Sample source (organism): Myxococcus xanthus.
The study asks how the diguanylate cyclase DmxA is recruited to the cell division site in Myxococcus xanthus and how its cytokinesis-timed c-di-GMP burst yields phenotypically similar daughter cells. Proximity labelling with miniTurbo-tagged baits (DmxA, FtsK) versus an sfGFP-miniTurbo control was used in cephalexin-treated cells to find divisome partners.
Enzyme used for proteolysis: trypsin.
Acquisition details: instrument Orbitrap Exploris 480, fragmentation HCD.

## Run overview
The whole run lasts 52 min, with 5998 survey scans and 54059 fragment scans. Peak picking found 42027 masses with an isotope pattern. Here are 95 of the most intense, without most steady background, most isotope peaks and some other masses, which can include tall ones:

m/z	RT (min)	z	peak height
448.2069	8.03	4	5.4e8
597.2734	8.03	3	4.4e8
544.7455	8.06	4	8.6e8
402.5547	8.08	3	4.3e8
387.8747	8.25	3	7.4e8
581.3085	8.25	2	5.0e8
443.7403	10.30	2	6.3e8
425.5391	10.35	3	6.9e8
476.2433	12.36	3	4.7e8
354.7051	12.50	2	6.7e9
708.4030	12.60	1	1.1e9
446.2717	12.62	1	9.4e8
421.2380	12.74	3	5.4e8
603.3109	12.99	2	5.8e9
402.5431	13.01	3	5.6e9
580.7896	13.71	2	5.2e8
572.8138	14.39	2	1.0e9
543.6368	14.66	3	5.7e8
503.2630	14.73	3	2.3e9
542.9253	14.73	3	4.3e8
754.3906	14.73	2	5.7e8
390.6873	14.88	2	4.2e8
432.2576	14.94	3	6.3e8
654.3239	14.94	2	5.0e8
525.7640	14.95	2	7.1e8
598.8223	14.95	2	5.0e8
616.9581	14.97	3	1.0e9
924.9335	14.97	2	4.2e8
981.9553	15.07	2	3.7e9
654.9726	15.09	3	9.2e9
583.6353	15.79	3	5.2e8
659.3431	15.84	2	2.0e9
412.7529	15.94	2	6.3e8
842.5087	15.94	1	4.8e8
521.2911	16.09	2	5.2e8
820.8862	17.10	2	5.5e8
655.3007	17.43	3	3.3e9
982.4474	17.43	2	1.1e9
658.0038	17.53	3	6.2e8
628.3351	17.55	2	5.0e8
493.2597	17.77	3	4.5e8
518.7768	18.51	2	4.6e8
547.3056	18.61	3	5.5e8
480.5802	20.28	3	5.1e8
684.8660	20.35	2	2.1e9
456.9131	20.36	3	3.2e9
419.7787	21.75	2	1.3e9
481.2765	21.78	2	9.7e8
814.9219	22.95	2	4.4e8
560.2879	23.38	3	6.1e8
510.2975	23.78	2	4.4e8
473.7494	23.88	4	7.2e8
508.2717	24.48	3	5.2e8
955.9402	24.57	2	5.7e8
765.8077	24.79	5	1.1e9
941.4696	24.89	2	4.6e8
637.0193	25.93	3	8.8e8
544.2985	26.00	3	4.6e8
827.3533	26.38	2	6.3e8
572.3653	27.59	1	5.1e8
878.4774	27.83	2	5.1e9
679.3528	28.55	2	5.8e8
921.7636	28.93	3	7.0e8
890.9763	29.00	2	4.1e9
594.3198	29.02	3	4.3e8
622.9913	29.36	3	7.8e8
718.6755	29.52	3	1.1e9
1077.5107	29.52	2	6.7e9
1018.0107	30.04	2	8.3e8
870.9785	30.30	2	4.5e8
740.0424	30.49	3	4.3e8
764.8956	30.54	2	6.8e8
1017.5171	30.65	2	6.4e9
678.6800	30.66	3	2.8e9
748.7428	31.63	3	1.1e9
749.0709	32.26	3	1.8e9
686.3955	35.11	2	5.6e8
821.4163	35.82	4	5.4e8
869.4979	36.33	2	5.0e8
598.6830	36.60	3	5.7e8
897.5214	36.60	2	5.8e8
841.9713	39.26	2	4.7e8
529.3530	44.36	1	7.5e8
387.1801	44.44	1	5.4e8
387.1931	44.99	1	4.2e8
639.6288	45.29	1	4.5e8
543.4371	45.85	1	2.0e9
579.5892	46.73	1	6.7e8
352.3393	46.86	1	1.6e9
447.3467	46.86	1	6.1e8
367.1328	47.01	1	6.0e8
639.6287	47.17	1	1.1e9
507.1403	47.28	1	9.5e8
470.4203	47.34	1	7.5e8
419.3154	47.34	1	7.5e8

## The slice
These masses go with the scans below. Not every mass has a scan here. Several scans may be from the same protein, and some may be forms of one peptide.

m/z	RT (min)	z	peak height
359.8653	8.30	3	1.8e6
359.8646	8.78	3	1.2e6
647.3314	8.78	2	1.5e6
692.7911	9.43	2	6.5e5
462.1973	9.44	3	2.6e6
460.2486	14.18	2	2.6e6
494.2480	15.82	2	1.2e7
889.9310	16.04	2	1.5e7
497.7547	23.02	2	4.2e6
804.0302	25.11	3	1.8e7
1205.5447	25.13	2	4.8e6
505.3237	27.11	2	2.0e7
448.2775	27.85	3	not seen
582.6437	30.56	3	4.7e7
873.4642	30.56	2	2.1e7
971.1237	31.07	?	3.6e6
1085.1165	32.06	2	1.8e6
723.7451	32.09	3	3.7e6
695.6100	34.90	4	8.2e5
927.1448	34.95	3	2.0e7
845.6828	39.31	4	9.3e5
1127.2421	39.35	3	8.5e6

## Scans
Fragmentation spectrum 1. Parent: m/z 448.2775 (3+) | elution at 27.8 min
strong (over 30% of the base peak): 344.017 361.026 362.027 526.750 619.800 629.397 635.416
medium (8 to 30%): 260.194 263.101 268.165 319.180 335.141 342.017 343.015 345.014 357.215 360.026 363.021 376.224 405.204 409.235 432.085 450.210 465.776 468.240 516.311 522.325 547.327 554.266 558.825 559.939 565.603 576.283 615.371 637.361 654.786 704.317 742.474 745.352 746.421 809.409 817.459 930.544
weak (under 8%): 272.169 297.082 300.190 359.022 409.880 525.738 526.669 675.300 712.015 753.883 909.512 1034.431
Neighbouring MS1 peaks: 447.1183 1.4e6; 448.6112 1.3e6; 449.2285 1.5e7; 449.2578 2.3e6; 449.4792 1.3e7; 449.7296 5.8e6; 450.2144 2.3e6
What each peak is: y2 = 272.17, y4 = 547.33, y6 = 746.42, y7 = 817.46, y7²⁺ = 409.24, y8 = 930.54, y8²⁺ = 465.78, y10²⁺ = 558.83, y11²⁺ = 615.37
Peptide: ILSVLAAQFKPR
P(correct): 90%

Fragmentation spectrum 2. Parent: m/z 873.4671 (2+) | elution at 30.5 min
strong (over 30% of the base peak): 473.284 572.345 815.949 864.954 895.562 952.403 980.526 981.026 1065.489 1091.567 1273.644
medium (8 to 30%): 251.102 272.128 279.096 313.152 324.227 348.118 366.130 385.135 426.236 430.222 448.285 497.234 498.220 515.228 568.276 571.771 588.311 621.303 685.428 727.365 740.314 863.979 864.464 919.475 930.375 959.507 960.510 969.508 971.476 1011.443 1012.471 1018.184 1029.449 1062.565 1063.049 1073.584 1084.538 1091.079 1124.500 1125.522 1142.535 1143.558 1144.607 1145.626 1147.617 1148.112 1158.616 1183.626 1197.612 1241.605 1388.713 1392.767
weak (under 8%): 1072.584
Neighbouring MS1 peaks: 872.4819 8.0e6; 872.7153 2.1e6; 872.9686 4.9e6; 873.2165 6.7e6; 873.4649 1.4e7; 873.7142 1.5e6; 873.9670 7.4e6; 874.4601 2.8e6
What each peak is: y5 = 473.28, y6 = 588.31, y8²⁺ = 430.22, y15²⁺ = 815.95, b10 = 1158.62, b11 = 1273.64, y10-NH3 = 1084.54, prec-H2O²⁺ = 864.46, prec-NH3²⁺ = 864.95
Peptide: DVGFLLIERDDALGGR
P(correct): 90%

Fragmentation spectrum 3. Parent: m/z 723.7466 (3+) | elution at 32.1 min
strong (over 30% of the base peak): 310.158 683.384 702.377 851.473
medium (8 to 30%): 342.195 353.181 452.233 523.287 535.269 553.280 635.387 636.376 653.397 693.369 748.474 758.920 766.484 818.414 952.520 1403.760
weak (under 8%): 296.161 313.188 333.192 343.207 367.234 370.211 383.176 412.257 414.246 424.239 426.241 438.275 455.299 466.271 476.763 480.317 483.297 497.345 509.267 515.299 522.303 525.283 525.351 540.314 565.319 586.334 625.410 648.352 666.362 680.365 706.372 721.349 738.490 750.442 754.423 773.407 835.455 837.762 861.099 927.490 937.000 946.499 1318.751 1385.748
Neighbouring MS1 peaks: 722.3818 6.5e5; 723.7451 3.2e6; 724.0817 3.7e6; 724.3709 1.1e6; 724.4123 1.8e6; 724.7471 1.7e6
What each peak is: y3 = 343.21, y4 = 414.25, y5 = 515.30, y6 = 586.33, y7 = 683.38, y7²⁺ = 342.20, y8 = 754.42, y9 = 851.47, y9²⁺ = 426.24, y10 = 952.52, y10²⁺ = 476.76, y12 = 1403.76, y12²⁺ = 702.38, y13²⁺ = 758.92, b3 = 313.19, b4 = 370.21, b5 = 483.30, b6 = 540.31, b7 = 653.40, b8 = 766.48, b11 = 1318.75, y7-NH3 = 666.36, y7-H2O²⁺ = 333.19, y12-H2O = 1385.75, y12-H2O²⁺ = 693.37, y15-NH3²⁺ = 835.46, b3-NH3 = 296.16, b4-NH3 = 353.18, b5-NH3 = 466.27, b6-H2O = 522.30, b6-NH3 = 523.29, b7-H2O = 635.39, b7-NH3 = 636.38, b8-H2O = 748.47, a5 = 455.30, a8 = 738.49, internal PK[Biotin]-CO = 424.24, internal PK[Biotin] = 452.23, internal PK[Biotin]T-H2O = 535.27, internal PK[Biotin]T = 553.28, internal LPK[Biotin] = 565.32
Peptide: QLAGLGLLPK[Biotin]TPAPATAPAR
P(correct): 90%

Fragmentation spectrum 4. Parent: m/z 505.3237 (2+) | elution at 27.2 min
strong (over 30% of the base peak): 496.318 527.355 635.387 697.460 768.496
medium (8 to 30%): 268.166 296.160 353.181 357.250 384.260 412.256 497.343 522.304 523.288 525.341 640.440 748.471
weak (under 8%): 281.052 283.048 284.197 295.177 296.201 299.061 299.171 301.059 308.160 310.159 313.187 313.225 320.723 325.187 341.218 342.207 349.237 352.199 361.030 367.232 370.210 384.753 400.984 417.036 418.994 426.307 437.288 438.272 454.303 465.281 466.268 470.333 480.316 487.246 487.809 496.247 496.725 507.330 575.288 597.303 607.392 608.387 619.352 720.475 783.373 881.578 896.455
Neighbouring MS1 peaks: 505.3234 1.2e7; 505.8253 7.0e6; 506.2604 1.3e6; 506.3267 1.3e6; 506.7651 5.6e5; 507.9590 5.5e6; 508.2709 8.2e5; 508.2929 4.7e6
What each peak is: y3 = 357.25, y4 = 470.33, y5 = 527.36, y6 = 640.44, y6²⁺ = 320.72, y7 = 697.46, y7²⁺ = 349.24, y8 = 768.50, y8²⁺ = 384.75, y9 = 881.58, b3 = 313.19, b4 = 370.21, b3-H2O = 295.18, b3-NH3 = 296.16, b4-H2O = 352.20, b4-NH3 = 353.18, b5-H2O = 465.28, b5-NH3 = 466.27, b6-H2O = 522.30, b6-NH3 = 523.29, b7-H2O = 635.39, b8-H2O = 748.47, prec-H2O²⁺ = 496.32, internal LGL = 284.20, internal AGLG = 299.17, internal GLGL = 341.22
Peptide: QLAGLGLLPK
P(correct): 99%

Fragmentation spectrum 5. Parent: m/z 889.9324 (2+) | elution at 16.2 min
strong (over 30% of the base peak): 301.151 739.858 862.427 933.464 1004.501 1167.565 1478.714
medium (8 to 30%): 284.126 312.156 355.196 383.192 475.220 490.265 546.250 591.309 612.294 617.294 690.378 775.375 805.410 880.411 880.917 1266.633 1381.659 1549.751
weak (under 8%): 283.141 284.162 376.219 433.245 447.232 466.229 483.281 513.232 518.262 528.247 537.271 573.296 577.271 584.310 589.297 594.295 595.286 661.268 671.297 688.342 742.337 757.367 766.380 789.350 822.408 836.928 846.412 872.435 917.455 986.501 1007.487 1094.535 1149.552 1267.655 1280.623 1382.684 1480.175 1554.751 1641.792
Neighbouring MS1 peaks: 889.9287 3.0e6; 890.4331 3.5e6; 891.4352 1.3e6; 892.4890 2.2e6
What each peak is: y4 = 376.22, y5 = 433.25, y6 = 490.27, y7 = 591.31, y8 = 690.38, y9 = 805.41, y10 = 862.43, y11 = 933.46, y12 = 1004.50, y13 = 1167.57, y14 = 1266.63, y15 = 1381.66, y16 = 1478.71, y16²⁺ = 739.86, y17 = 1549.75, b3 = 301.15, b5 = 513.23, b6 = 612.29, y7-H2O = 573.30, y13-H2O = 1149.55, y17-H2O²⁺ = 766.38, b3-H2O = 283.14, b3-NH3 = 284.13, b6-H2O = 594.30, internal PDV = 312.16, internal APDV = 383.19, internal PDVY = 475.22, internal PDVYAA = 617.29
Peptide: TQAPDVYAAGDVTGGGTAK
P(correct): 99%

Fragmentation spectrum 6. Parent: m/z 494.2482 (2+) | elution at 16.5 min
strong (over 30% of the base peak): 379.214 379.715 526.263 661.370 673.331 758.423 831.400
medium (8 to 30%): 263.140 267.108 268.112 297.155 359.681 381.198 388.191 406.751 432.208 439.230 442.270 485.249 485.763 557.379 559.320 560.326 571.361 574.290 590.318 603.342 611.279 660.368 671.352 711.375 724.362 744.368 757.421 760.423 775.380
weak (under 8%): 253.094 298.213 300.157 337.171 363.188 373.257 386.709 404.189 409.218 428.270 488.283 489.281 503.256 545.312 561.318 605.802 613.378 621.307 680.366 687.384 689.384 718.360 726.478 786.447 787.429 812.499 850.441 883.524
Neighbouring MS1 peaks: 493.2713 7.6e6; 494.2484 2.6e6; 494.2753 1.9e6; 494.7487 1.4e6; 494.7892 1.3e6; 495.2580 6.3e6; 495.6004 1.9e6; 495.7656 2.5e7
What each peak is: y3 = 439.23, y4 = 526.26, y5 = 673.33, y5²⁺ = 337.17, y6 = 744.37, y7 = 831.40, b4-H2O = 297.16
Peptide: GVSAFSYTR
P(correct): 99%
Apparently also in the isolation window: DIPTADVVR, charge 2, m/z 493.27; its peaks: y3 = 373.26, y4 = 488.28, y5 = 559.32, y6 = 660.37, y7 = 757.42

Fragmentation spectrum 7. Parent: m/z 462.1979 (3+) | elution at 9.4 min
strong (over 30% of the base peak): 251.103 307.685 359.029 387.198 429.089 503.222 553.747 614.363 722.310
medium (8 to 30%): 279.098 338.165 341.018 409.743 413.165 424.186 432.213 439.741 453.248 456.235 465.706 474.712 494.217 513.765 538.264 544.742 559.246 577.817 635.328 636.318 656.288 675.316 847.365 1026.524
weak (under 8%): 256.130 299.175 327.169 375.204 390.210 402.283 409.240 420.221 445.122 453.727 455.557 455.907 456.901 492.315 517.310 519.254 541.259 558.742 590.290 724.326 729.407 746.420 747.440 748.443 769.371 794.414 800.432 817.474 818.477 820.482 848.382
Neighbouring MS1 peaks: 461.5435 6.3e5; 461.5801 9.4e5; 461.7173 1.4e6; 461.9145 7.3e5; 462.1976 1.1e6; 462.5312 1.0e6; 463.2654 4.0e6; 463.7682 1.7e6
What each peak is: y3 = 375.20, y4 = 538.26, y5 = 675.32, y5²⁺ = 338.17, y7 = 847.37, y7²⁺ = 424.19, y8²⁺ = 474.71, y9²⁺ = 503.22, y10²⁺ = 553.75, b2 = 279.10, y8-H2O²⁺ = 465.71, y9-H2O²⁺ = 494.22, y10-H2O²⁺ = 544.74, a2 = 251.10
Peptide: DYTGTGDHYEAR
P(correct): 99%
Apparently also in the isolation window: IDKPEADPDRVK, charge 3, m/z 461.58; its peaks: y3 = 402.28, y4 = 517.31, y5 = 614.36, b7 = 769.37, y7 = 800.43, y9 = 1026.52

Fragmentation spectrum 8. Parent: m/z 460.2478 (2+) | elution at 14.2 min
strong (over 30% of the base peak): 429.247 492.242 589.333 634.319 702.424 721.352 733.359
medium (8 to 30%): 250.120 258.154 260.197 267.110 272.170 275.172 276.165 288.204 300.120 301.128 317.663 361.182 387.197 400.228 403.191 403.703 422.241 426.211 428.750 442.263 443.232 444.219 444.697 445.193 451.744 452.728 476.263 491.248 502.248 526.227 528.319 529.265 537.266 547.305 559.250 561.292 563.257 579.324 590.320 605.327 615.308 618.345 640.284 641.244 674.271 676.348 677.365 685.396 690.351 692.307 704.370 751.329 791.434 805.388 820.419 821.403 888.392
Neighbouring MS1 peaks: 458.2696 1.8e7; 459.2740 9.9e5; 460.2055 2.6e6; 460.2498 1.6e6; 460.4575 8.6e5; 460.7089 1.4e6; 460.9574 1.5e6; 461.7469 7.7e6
What each peak is: y3 = 275.17, y4 = 422.24, y5 = 537.27, y6 = 634.32, y6²⁺ = 317.66, y7 = 721.35, y7²⁺ = 361.18, y8 = 820.42, internal SPD = 300.12
Peptide: VVSPDFAGK
P(correct): 99%
Apparently also in the isolation window: TREGNDLYHEMQDTK, charge 4, m/z 459.96; its peaks: b2 = 258.15, b3 = 387.20, b4 = 444.22, y4 = 491.25, y6 = 751.33, y7 = 888.39

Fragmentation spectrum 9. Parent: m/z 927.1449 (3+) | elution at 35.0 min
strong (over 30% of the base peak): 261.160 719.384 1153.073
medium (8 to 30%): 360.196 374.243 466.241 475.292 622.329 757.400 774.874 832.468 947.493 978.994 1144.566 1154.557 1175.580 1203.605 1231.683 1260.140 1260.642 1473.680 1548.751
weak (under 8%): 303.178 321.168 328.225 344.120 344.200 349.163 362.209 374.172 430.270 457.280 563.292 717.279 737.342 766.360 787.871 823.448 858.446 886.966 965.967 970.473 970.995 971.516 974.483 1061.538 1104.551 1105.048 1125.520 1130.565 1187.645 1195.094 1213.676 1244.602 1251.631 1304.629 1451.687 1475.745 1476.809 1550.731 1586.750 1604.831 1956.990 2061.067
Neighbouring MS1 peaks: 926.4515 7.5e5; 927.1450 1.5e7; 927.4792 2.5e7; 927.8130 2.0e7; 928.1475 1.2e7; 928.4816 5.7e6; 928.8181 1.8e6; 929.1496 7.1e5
What each peak is: y3 = 303.18, y4 = 466.24, y6 = 622.33, y7 = 719.38, y7²⁺ = 360.20, y8 = 832.47, y9 = 947.49, y10 = 1061.54, y11 = 1175.58, y12 = 1304.63, y13 = 1451.69, y14 = 1548.75, y14²⁺ = 774.87, y18 = 1956.99, y18²⁺ = 978.99, y21²⁺ = 1104.55, y22²⁺ = 1153.07, y23²⁺ = 1203.61, y24²⁺ = 1260.14, b2 = 261.16, b3 = 374.24, b4 = 475.29, b8 = 823.45, b12 = 1231.68, b18²⁺ = 974.48, y14-NH3²⁺ = 766.36, y18-NH3²⁺ = 970.47, y22-NH3²⁺ = 1144.57, y23-NH3²⁺ = 1195.09, y24-NH3²⁺ = 1251.63, b4-H2O = 457.28, b12-H2O = 1213.68, b18-NH3²⁺ = 965.97, internal LLT = 328.23, internal NND = 344.12, internal PGGH = 349.16, internal PFE = 374.17, internal PFENND = 717.28, y21²⁺ iso1 = 1105.05, y24²⁺ iso1 = 1260.64
Peptide: FLLTPGGHPPTLPFENNDLPGVYAGR
P(correct): 99%

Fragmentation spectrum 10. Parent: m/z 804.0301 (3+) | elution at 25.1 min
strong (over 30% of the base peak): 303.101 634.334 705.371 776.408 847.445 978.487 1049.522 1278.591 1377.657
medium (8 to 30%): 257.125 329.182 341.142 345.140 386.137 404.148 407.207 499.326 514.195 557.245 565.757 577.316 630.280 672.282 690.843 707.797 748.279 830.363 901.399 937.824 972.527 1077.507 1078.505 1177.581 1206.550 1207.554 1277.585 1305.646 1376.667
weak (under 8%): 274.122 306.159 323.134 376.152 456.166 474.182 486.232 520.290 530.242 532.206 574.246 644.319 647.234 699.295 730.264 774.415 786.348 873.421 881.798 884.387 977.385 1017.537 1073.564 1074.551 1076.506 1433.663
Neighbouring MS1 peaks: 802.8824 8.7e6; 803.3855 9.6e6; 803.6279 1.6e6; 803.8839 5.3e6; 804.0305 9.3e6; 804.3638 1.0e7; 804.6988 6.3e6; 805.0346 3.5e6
What each peak is: y2 = 306.16, y3 = 407.21, y4 = 520.29, y5 = 577.32, y6 = 634.33, y7 = 705.37, y8 = 776.41, y9 = 847.45, y10 = 978.49, y11 = 1049.52, y12 = 1177.58, y13 = 1305.65, b2 = 303.10, b3 = 404.15, b4 = 532.21, b5 = 647.23, b6 = 748.28, b8 = 977.39, y13-H2O²⁺ = 644.32, y17-H2O²⁺ = 873.42, b3-H2O = 386.14, b4-H2O = 514.20, b6-H2O = 730.26, a3 = 376.15, internal QQ = 257.13, internal AMA = 274.12, internal GGIT = 329.18, internal TQD = 345.14, internal ETQD = 474.18, internal QTQQ = 486.23
Peptide: [Acetyl]-METQDTQTQQQAMAAAGGITMR
P(correct): 99%

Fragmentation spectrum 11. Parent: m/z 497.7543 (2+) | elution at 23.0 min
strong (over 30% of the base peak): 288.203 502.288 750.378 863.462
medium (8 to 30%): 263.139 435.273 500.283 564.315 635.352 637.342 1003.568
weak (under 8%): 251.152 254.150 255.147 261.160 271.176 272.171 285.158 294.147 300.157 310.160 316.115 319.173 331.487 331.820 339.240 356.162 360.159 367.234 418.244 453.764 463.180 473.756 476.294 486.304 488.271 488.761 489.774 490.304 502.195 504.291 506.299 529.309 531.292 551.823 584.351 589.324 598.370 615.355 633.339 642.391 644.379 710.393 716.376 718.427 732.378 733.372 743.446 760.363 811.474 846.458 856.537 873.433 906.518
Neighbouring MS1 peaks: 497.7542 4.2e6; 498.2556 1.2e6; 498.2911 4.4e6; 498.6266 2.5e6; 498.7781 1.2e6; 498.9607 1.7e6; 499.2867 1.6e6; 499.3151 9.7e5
What each peak is: y2 = 288.20, y3 = 435.27, y4 = 564.32, y5 = 635.35, y6 = 750.38, y7 = 863.46, b3 = 360.16, y2-NH3 = 271.18, y3-NH3 = 418.24, internal FI = 261.16, internal LDA = 300.16, internal DAE = 316.12, internal DAEF = 463.18
Peptide: MLDAEFIR
P(correct): 99%
Apparently also in the isolation window: KVYVPGVLHPDLR, charge 3, m/z 498.29; its peaks: b4 = 490.30, y4 = 500.28, y5 = 637.34, b6 = 644.38, b7 = 743.45, y8 = 906.52, y9 = 1003.57

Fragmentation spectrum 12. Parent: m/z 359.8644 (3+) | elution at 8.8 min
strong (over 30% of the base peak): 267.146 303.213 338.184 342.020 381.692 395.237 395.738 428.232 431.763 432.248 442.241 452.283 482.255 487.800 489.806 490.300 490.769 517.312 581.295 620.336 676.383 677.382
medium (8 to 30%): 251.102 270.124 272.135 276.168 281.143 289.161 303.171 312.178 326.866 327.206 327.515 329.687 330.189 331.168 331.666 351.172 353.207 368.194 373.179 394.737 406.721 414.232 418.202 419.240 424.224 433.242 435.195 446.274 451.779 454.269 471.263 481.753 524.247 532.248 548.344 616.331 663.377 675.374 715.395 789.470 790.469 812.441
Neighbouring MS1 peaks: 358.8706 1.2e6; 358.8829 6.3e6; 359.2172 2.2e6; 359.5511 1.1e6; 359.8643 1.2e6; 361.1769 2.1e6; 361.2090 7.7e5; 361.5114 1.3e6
What each peak is: y4 = 446.27, y5 = 517.31, y8 = 812.44, y8²⁺ = 406.72, y9²⁺ = 442.24, y10²⁺ = 490.77, y10³⁺ = 327.52, b5 = 424.22, b6²⁺ = 281.14, y9-H2O²⁺ = 433.24, y10-NH3²⁺ = 482.26, b6-H2O²⁺ = 272.14
Peptide: PPAGTHATAVR
P(correct): 99%

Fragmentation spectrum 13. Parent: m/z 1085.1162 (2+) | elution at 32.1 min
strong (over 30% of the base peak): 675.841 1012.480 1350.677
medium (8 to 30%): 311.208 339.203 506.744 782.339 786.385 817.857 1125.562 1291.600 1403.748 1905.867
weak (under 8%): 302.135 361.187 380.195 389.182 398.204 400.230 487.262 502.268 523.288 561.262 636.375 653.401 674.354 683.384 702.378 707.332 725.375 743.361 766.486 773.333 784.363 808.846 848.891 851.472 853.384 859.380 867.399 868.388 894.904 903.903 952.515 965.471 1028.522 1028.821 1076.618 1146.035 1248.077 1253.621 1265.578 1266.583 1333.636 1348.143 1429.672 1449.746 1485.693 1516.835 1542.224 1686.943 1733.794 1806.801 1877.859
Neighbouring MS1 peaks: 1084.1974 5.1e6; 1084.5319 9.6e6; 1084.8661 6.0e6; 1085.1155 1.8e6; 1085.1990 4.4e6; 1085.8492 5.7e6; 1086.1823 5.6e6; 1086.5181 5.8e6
What each peak is: y7 = 683.38, y9 = 851.47, y10 = 952.52, y12 = 1403.75, y12²⁺ = 702.38, y13 = 1516.84, y15 = 1686.94, b7 = 653.40, b8 = 766.49, b6-NH3 = 523.29, b7-NH3 = 636.38, prec-NH3²⁺ = 1076.62
Peptide: QLAGLGLLPK[Biotin]TPAPATAPAR
P(correct): 40%

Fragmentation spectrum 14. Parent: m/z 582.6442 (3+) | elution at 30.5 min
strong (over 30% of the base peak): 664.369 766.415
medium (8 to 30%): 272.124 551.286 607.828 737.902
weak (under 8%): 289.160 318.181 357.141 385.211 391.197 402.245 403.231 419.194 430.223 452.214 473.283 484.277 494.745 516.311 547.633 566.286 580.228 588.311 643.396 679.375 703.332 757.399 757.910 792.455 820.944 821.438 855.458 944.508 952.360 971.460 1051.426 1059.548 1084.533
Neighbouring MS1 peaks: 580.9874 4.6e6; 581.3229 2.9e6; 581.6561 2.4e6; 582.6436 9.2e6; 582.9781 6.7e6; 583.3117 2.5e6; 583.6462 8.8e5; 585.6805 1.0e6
The same neutral mass as scan 2, in a different charge state and at about the same time. The peaks in common include that scan's y5, y6 and y8²⁺.
What each peak is: y3 = 289.16, y4 = 402.25, y5 = 473.28, y6 = 588.31, y7 = 703.33, y8²⁺ = 430.22, y9²⁺ = 494.75, y10²⁺ = 551.29, y11²⁺ = 607.83, y12²⁺ = 664.37, y13²⁺ = 737.90, y14²⁺ = 766.42, b3 = 272.12, b4 = 419.19, y9-NH3 = 971.46, y10-NH3 = 1084.53, a4 = 391.20, internal GFL = 318.18
Peptide: DVGFLLIERDDALGGR
P(correct): 99%

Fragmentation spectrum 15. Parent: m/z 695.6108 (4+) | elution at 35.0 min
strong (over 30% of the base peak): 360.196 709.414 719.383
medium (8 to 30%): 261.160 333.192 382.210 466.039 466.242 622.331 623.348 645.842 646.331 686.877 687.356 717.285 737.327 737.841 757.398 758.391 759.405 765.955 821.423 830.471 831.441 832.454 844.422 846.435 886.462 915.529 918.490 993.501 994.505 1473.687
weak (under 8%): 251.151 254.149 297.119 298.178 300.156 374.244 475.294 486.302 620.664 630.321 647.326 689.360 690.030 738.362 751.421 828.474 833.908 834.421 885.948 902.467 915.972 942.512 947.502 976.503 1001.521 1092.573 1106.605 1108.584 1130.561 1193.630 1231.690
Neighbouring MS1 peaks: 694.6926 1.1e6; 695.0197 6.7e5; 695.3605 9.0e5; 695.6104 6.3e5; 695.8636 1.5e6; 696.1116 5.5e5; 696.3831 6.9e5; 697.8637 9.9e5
Same neutral mass as scan 9, at another charge and at about the same time. Shared peaks include scan 9's b3, b4, b12, y4, y6, y7, y7²⁺ and y9.
What each peak is: y4 = 466.24, y6 = 622.33, y7 = 719.38, y7²⁺ = 360.20, y9 = 947.50, b2 = 261.16, b3 = 374.24, b4 = 475.29, b12 = 1231.69, internal PGV = 254.15, internal PFENND = 717.29
Peptide: FLLTPGGHPPTLPFENNDLPGVYAGR
P(correct): 90%
Apparently also in the isolation window: VPTVFVDALDWK, charge 2, m/z 695.37; its peaks: b3 = 298.18, y2 = 333.19, y7 = 846.44, y8 = 993.50, y9 = 1092.57, y10 = 1193.63

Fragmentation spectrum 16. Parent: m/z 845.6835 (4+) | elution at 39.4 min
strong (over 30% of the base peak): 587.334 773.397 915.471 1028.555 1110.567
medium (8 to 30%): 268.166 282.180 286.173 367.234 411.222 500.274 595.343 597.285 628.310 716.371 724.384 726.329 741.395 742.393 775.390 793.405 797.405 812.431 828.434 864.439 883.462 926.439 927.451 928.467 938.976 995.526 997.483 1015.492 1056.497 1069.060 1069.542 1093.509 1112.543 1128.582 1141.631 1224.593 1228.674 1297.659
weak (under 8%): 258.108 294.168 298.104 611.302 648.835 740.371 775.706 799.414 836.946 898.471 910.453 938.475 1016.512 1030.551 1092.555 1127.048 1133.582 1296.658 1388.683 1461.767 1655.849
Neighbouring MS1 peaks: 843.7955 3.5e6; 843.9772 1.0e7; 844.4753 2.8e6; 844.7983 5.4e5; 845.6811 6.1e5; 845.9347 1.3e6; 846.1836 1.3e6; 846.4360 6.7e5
What each peak is: y5 = 587.33, y5²⁺ = 294.17, y6 = 716.37, y7 = 773.40, y9 = 915.47, y10 = 1028.56, y11 = 1141.63, y12 = 1228.67, y13 = 1388.68, y16 = 1655.85, y16²⁺ = 828.43, b3 = 286.17, b5 = 500.27, b7 = 742.39, b8 = 799.41, b9 = 928.47, b10 = 1015.49, b11 = 1128.58, b13 = 1296.66, y21-H2O²⁺ = 1069.06, y21-NH3²⁺ = 1069.54, b3-H2O = 268.17, b4-H2O = 367.23, b6-H2O = 595.34, b7-H2O = 724.38, b9-H2O = 910.45, b10-H2O = 997.48, b11-H2O = 1110.57, internal AGE = 258.11, internal LPA = 282.18, internal PAIE = 411.22, internal PAIEGE = 597.29, internal PVAC[Carbamidomethyl]SL = 628.31, b13 iso1 = 1297.66
Peptide: AITVDLEGESLPAIEGEPVAC[Carbamidomethyl]SLIAAGEPMLAR
P(correct): 99%

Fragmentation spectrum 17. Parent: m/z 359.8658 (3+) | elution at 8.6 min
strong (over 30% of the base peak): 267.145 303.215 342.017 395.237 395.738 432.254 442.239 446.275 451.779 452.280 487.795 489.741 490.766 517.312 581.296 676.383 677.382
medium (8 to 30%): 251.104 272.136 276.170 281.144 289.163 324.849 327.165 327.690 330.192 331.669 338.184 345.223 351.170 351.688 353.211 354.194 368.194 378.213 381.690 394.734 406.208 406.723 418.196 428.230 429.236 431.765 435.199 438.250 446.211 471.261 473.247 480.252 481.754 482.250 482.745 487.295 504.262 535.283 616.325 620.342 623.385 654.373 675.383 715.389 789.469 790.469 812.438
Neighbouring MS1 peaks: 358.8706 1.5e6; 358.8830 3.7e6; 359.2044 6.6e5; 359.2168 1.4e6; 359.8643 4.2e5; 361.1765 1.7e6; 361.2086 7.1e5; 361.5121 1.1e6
Same precursor as scan 12 and at about the same time. The peaks in common include scan 12's b6²⁺, y4, y5, y8, y8²⁺, y9²⁺ and y10²⁺.
What each peak is: y3 = 345.22, y4 = 446.28, y5 = 517.31, y6 = 654.37, y6²⁺ = 327.69, y7²⁺ = 378.21, y8 = 812.44, y8²⁺ = 406.72, y9²⁺ = 442.24, y10²⁺ = 490.77, b6²⁺ = 281.14, y10-NH3²⁺ = 482.25, b5-H2O = 406.21, b6-H2O²⁺ = 272.14, prec-NH3³⁺ = 354.19, internal PAGT = 327.17
Peptide: PPAGTHATAVR
P(correct): 99%

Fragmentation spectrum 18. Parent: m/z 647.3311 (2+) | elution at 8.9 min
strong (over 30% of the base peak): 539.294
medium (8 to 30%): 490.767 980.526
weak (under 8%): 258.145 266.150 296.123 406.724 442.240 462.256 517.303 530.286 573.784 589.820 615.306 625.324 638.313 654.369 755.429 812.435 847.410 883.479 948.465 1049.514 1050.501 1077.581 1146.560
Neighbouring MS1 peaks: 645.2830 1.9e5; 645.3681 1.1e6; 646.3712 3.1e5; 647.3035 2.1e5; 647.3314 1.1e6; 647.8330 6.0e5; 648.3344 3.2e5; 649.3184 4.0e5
Relative to scan 17, this peptide measures about 216.07 Da heavier. Shared peaks include scan 17's y5, y6, y8, y8²⁺, y9²⁺ and y10²⁺.
What each peak is: y5 = 517.30, y6 = 654.37, y7 = 755.43, y8 = 812.44, y8²⁺ = 406.72, y9 = 883.48, y9²⁺ = 442.24, y10 = 980.53, y10²⁺ = 490.77, y11 = 1077.58, y11²⁺ = 539.29, y12²⁺ = 589.82, y11-H2O²⁺ = 530.29, b3-H2O = 296.12, internal PPA = 266.15
Peptide: DTPPAGTHATAVR
P(correct): 99%
Apparently also in the isolation window: M[Oxidation]PTTGEQASVEK, charge 2, m/z 647.30; its peaks: y4 = 462.26, y9 = 948.47, y10 = 1049.51, y11 = 1146.56

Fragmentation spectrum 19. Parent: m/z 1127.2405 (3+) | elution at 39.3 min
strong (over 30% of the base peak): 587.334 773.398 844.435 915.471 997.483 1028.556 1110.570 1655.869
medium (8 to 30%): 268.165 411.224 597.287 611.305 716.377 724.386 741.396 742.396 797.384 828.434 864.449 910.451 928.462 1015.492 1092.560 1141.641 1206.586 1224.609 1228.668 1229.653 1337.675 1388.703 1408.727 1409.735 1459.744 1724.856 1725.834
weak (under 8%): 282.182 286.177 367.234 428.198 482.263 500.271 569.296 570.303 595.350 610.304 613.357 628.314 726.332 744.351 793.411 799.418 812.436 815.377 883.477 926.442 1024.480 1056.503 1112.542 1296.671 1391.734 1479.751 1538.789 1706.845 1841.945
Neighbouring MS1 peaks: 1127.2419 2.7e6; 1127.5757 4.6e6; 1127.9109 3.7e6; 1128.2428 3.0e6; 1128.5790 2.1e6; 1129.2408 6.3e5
Same neutral mass as scan 16, at another charge and at about the same time. Recurring here: scan 16's y7, y9, y10, y11, y12, y13, y16 and y16²⁺.
What each peak is: y5 = 587.33, y6 = 716.38, y7 = 773.40, y8 = 844.44, y9 = 915.47, y10 = 1028.56, y11 = 1141.64, y12 = 1228.67, y13 = 1388.70, y14 = 1459.74, y16 = 1655.87, y16²⁺ = 828.43, y18 = 1841.95, b3 = 286.18, b5 = 500.27, b6 = 613.36, b7 = 742.40, b8 = 799.42, b9 = 928.46, b10 = 1015.49, b13 = 1296.67, b15 = 1538.79, b17 = 1724.86, y5-NH3 = 570.30, b3-H2O = 268.17, b4-H2O = 367.23, b5-H2O = 482.26, b6-H2O = 595.35, b7-H2O = 724.39, b9-H2O = 910.45, b10-H2O = 997.48, b11-H2O = 1110.57, b14-H2O = 1391.73, b17-H2O = 1706.85, internal LPA = 282.18, internal PAIE = 411.22, internal PVAC[Carbamidomethyl] = 428.20, internal PAIEGE = 597.29, internal PVAC[Carbamidomethyl]SL = 628.31
Peptide: AITVDLEGESLPAIEGEPVAC[Carbamidomethyl]SLIAAGEPMLAR
P(correct): 99%

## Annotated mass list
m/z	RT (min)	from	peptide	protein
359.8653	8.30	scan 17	PPAGTHATAVR	Pyridine nucleotide-disulphide oxidoreductase (Q1D5D1)
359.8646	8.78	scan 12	PPAGTHATAVR	Pyridine nucleotide-disulphide oxidoreductase (Q1D5D1)
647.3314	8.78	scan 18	DTPPAGTHATAVR	Pyridine nucleotide-disulphide oxidoreductase (Q1D5D1)
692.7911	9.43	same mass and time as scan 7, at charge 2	DYTGTGDHYEAR	BolA family transcriptional regulator (A0A4Y6DC89)
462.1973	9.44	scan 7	DYTGTGDHYEAR	BolA family transcriptional regulator (A0A4Y6DC89)
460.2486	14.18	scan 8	VVSPDFAGK	BolA family transcriptional regulator (A0A4Y6DC89)
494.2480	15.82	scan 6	GVSAFSYTR	Pyridine nucleotide-disulphide oxidoreductase (Q1D5D1)
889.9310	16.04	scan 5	TQAPDVYAAGDVTGGGTAK	Pyridine nucleotide-disulphide oxidoreductase (Q1D5D1)
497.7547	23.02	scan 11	MLDAEFIR	BolA family transcriptional regulator (A0A4Y6DC89)
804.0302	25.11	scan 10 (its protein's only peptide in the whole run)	[Acetyl]-METQDTQTQQQAMAAAGGITMR	rpsB (rests on one peptide)
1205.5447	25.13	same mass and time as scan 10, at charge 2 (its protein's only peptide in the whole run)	[Acetyl]-METQDTQTQQQAMAAAGGITMR	rpsB (rests on one peptide)
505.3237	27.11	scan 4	QLAGLGLLPK	Pyridine nucleotide-disulphide oxidoreductase (Q1D5D1)
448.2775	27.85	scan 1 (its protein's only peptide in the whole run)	ILSVLAAQFKPR	Helix-turn-helix domain-containing protein (A0A7Y4NB03) (rests on one peptide)
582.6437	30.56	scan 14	DVGFLLIERDDALGGR	Pyridine nucleotide-disulphide oxidoreductase (Q1D5D1)
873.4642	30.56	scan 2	DVGFLLIERDDALGGR	Pyridine nucleotide-disulphide oxidoreductase (Q1D5D1)
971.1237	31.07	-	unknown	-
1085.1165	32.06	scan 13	QLAGLGLLPK[Biotin]TPAPATAPAR (only a guess)	Pyridine nucleotide-disulphide oxidoreductase (Q1D5D1), if the peptide is right
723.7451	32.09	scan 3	QLAGLGLLPK[Biotin]TPAPATAPAR	Pyridine nucleotide-disulphide oxidoreductase (Q1D5D1)
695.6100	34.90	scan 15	FLLTPGGHPPTLPFENNDLPGVYAGR	Pyridine nucleotide-disulphide oxidoreductase (Q1D5D1)
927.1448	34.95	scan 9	FLLTPGGHPPTLPFENNDLPGVYAGR	Pyridine nucleotide-disulphide oxidoreductase (Q1D5D1)
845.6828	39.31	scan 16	AITVDLEGESLPAIEGEPVAC[Carbamidomethyl]SLIAAGEPMLAR	Pyridine nucleotide-disulphide oxidoreductase (Q1D5D1)
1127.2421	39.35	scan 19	AITVDLEGESLPAIEGEPVAC[Carbamidomethyl]SLIAAGEPMLAR	Pyridine nucleotide-disulphide oxidoreductase (Q1D5D1)

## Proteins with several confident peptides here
- Scans 2, 3, 4, 5, 6, 9, 12, 14, 15, 16, 17, 18 and 19: 9 peptides of Pyridine nucleotide-disulphide oxidoreductase (MXAN_3962, Q1D5D1). These scans cover residues 31-63, 153-172, 198-213, 275-300, 347-359, 370-378 and 430-448 of its 466 residues. Scan 13 may belong here too.
- Scans 7, 8 and 11: 3 peptides of BolA family transcriptional regulator (BHS09_09635, A0A4Y6DC89). These scans cover residues 1-8 and 24-44 of its 85 residues.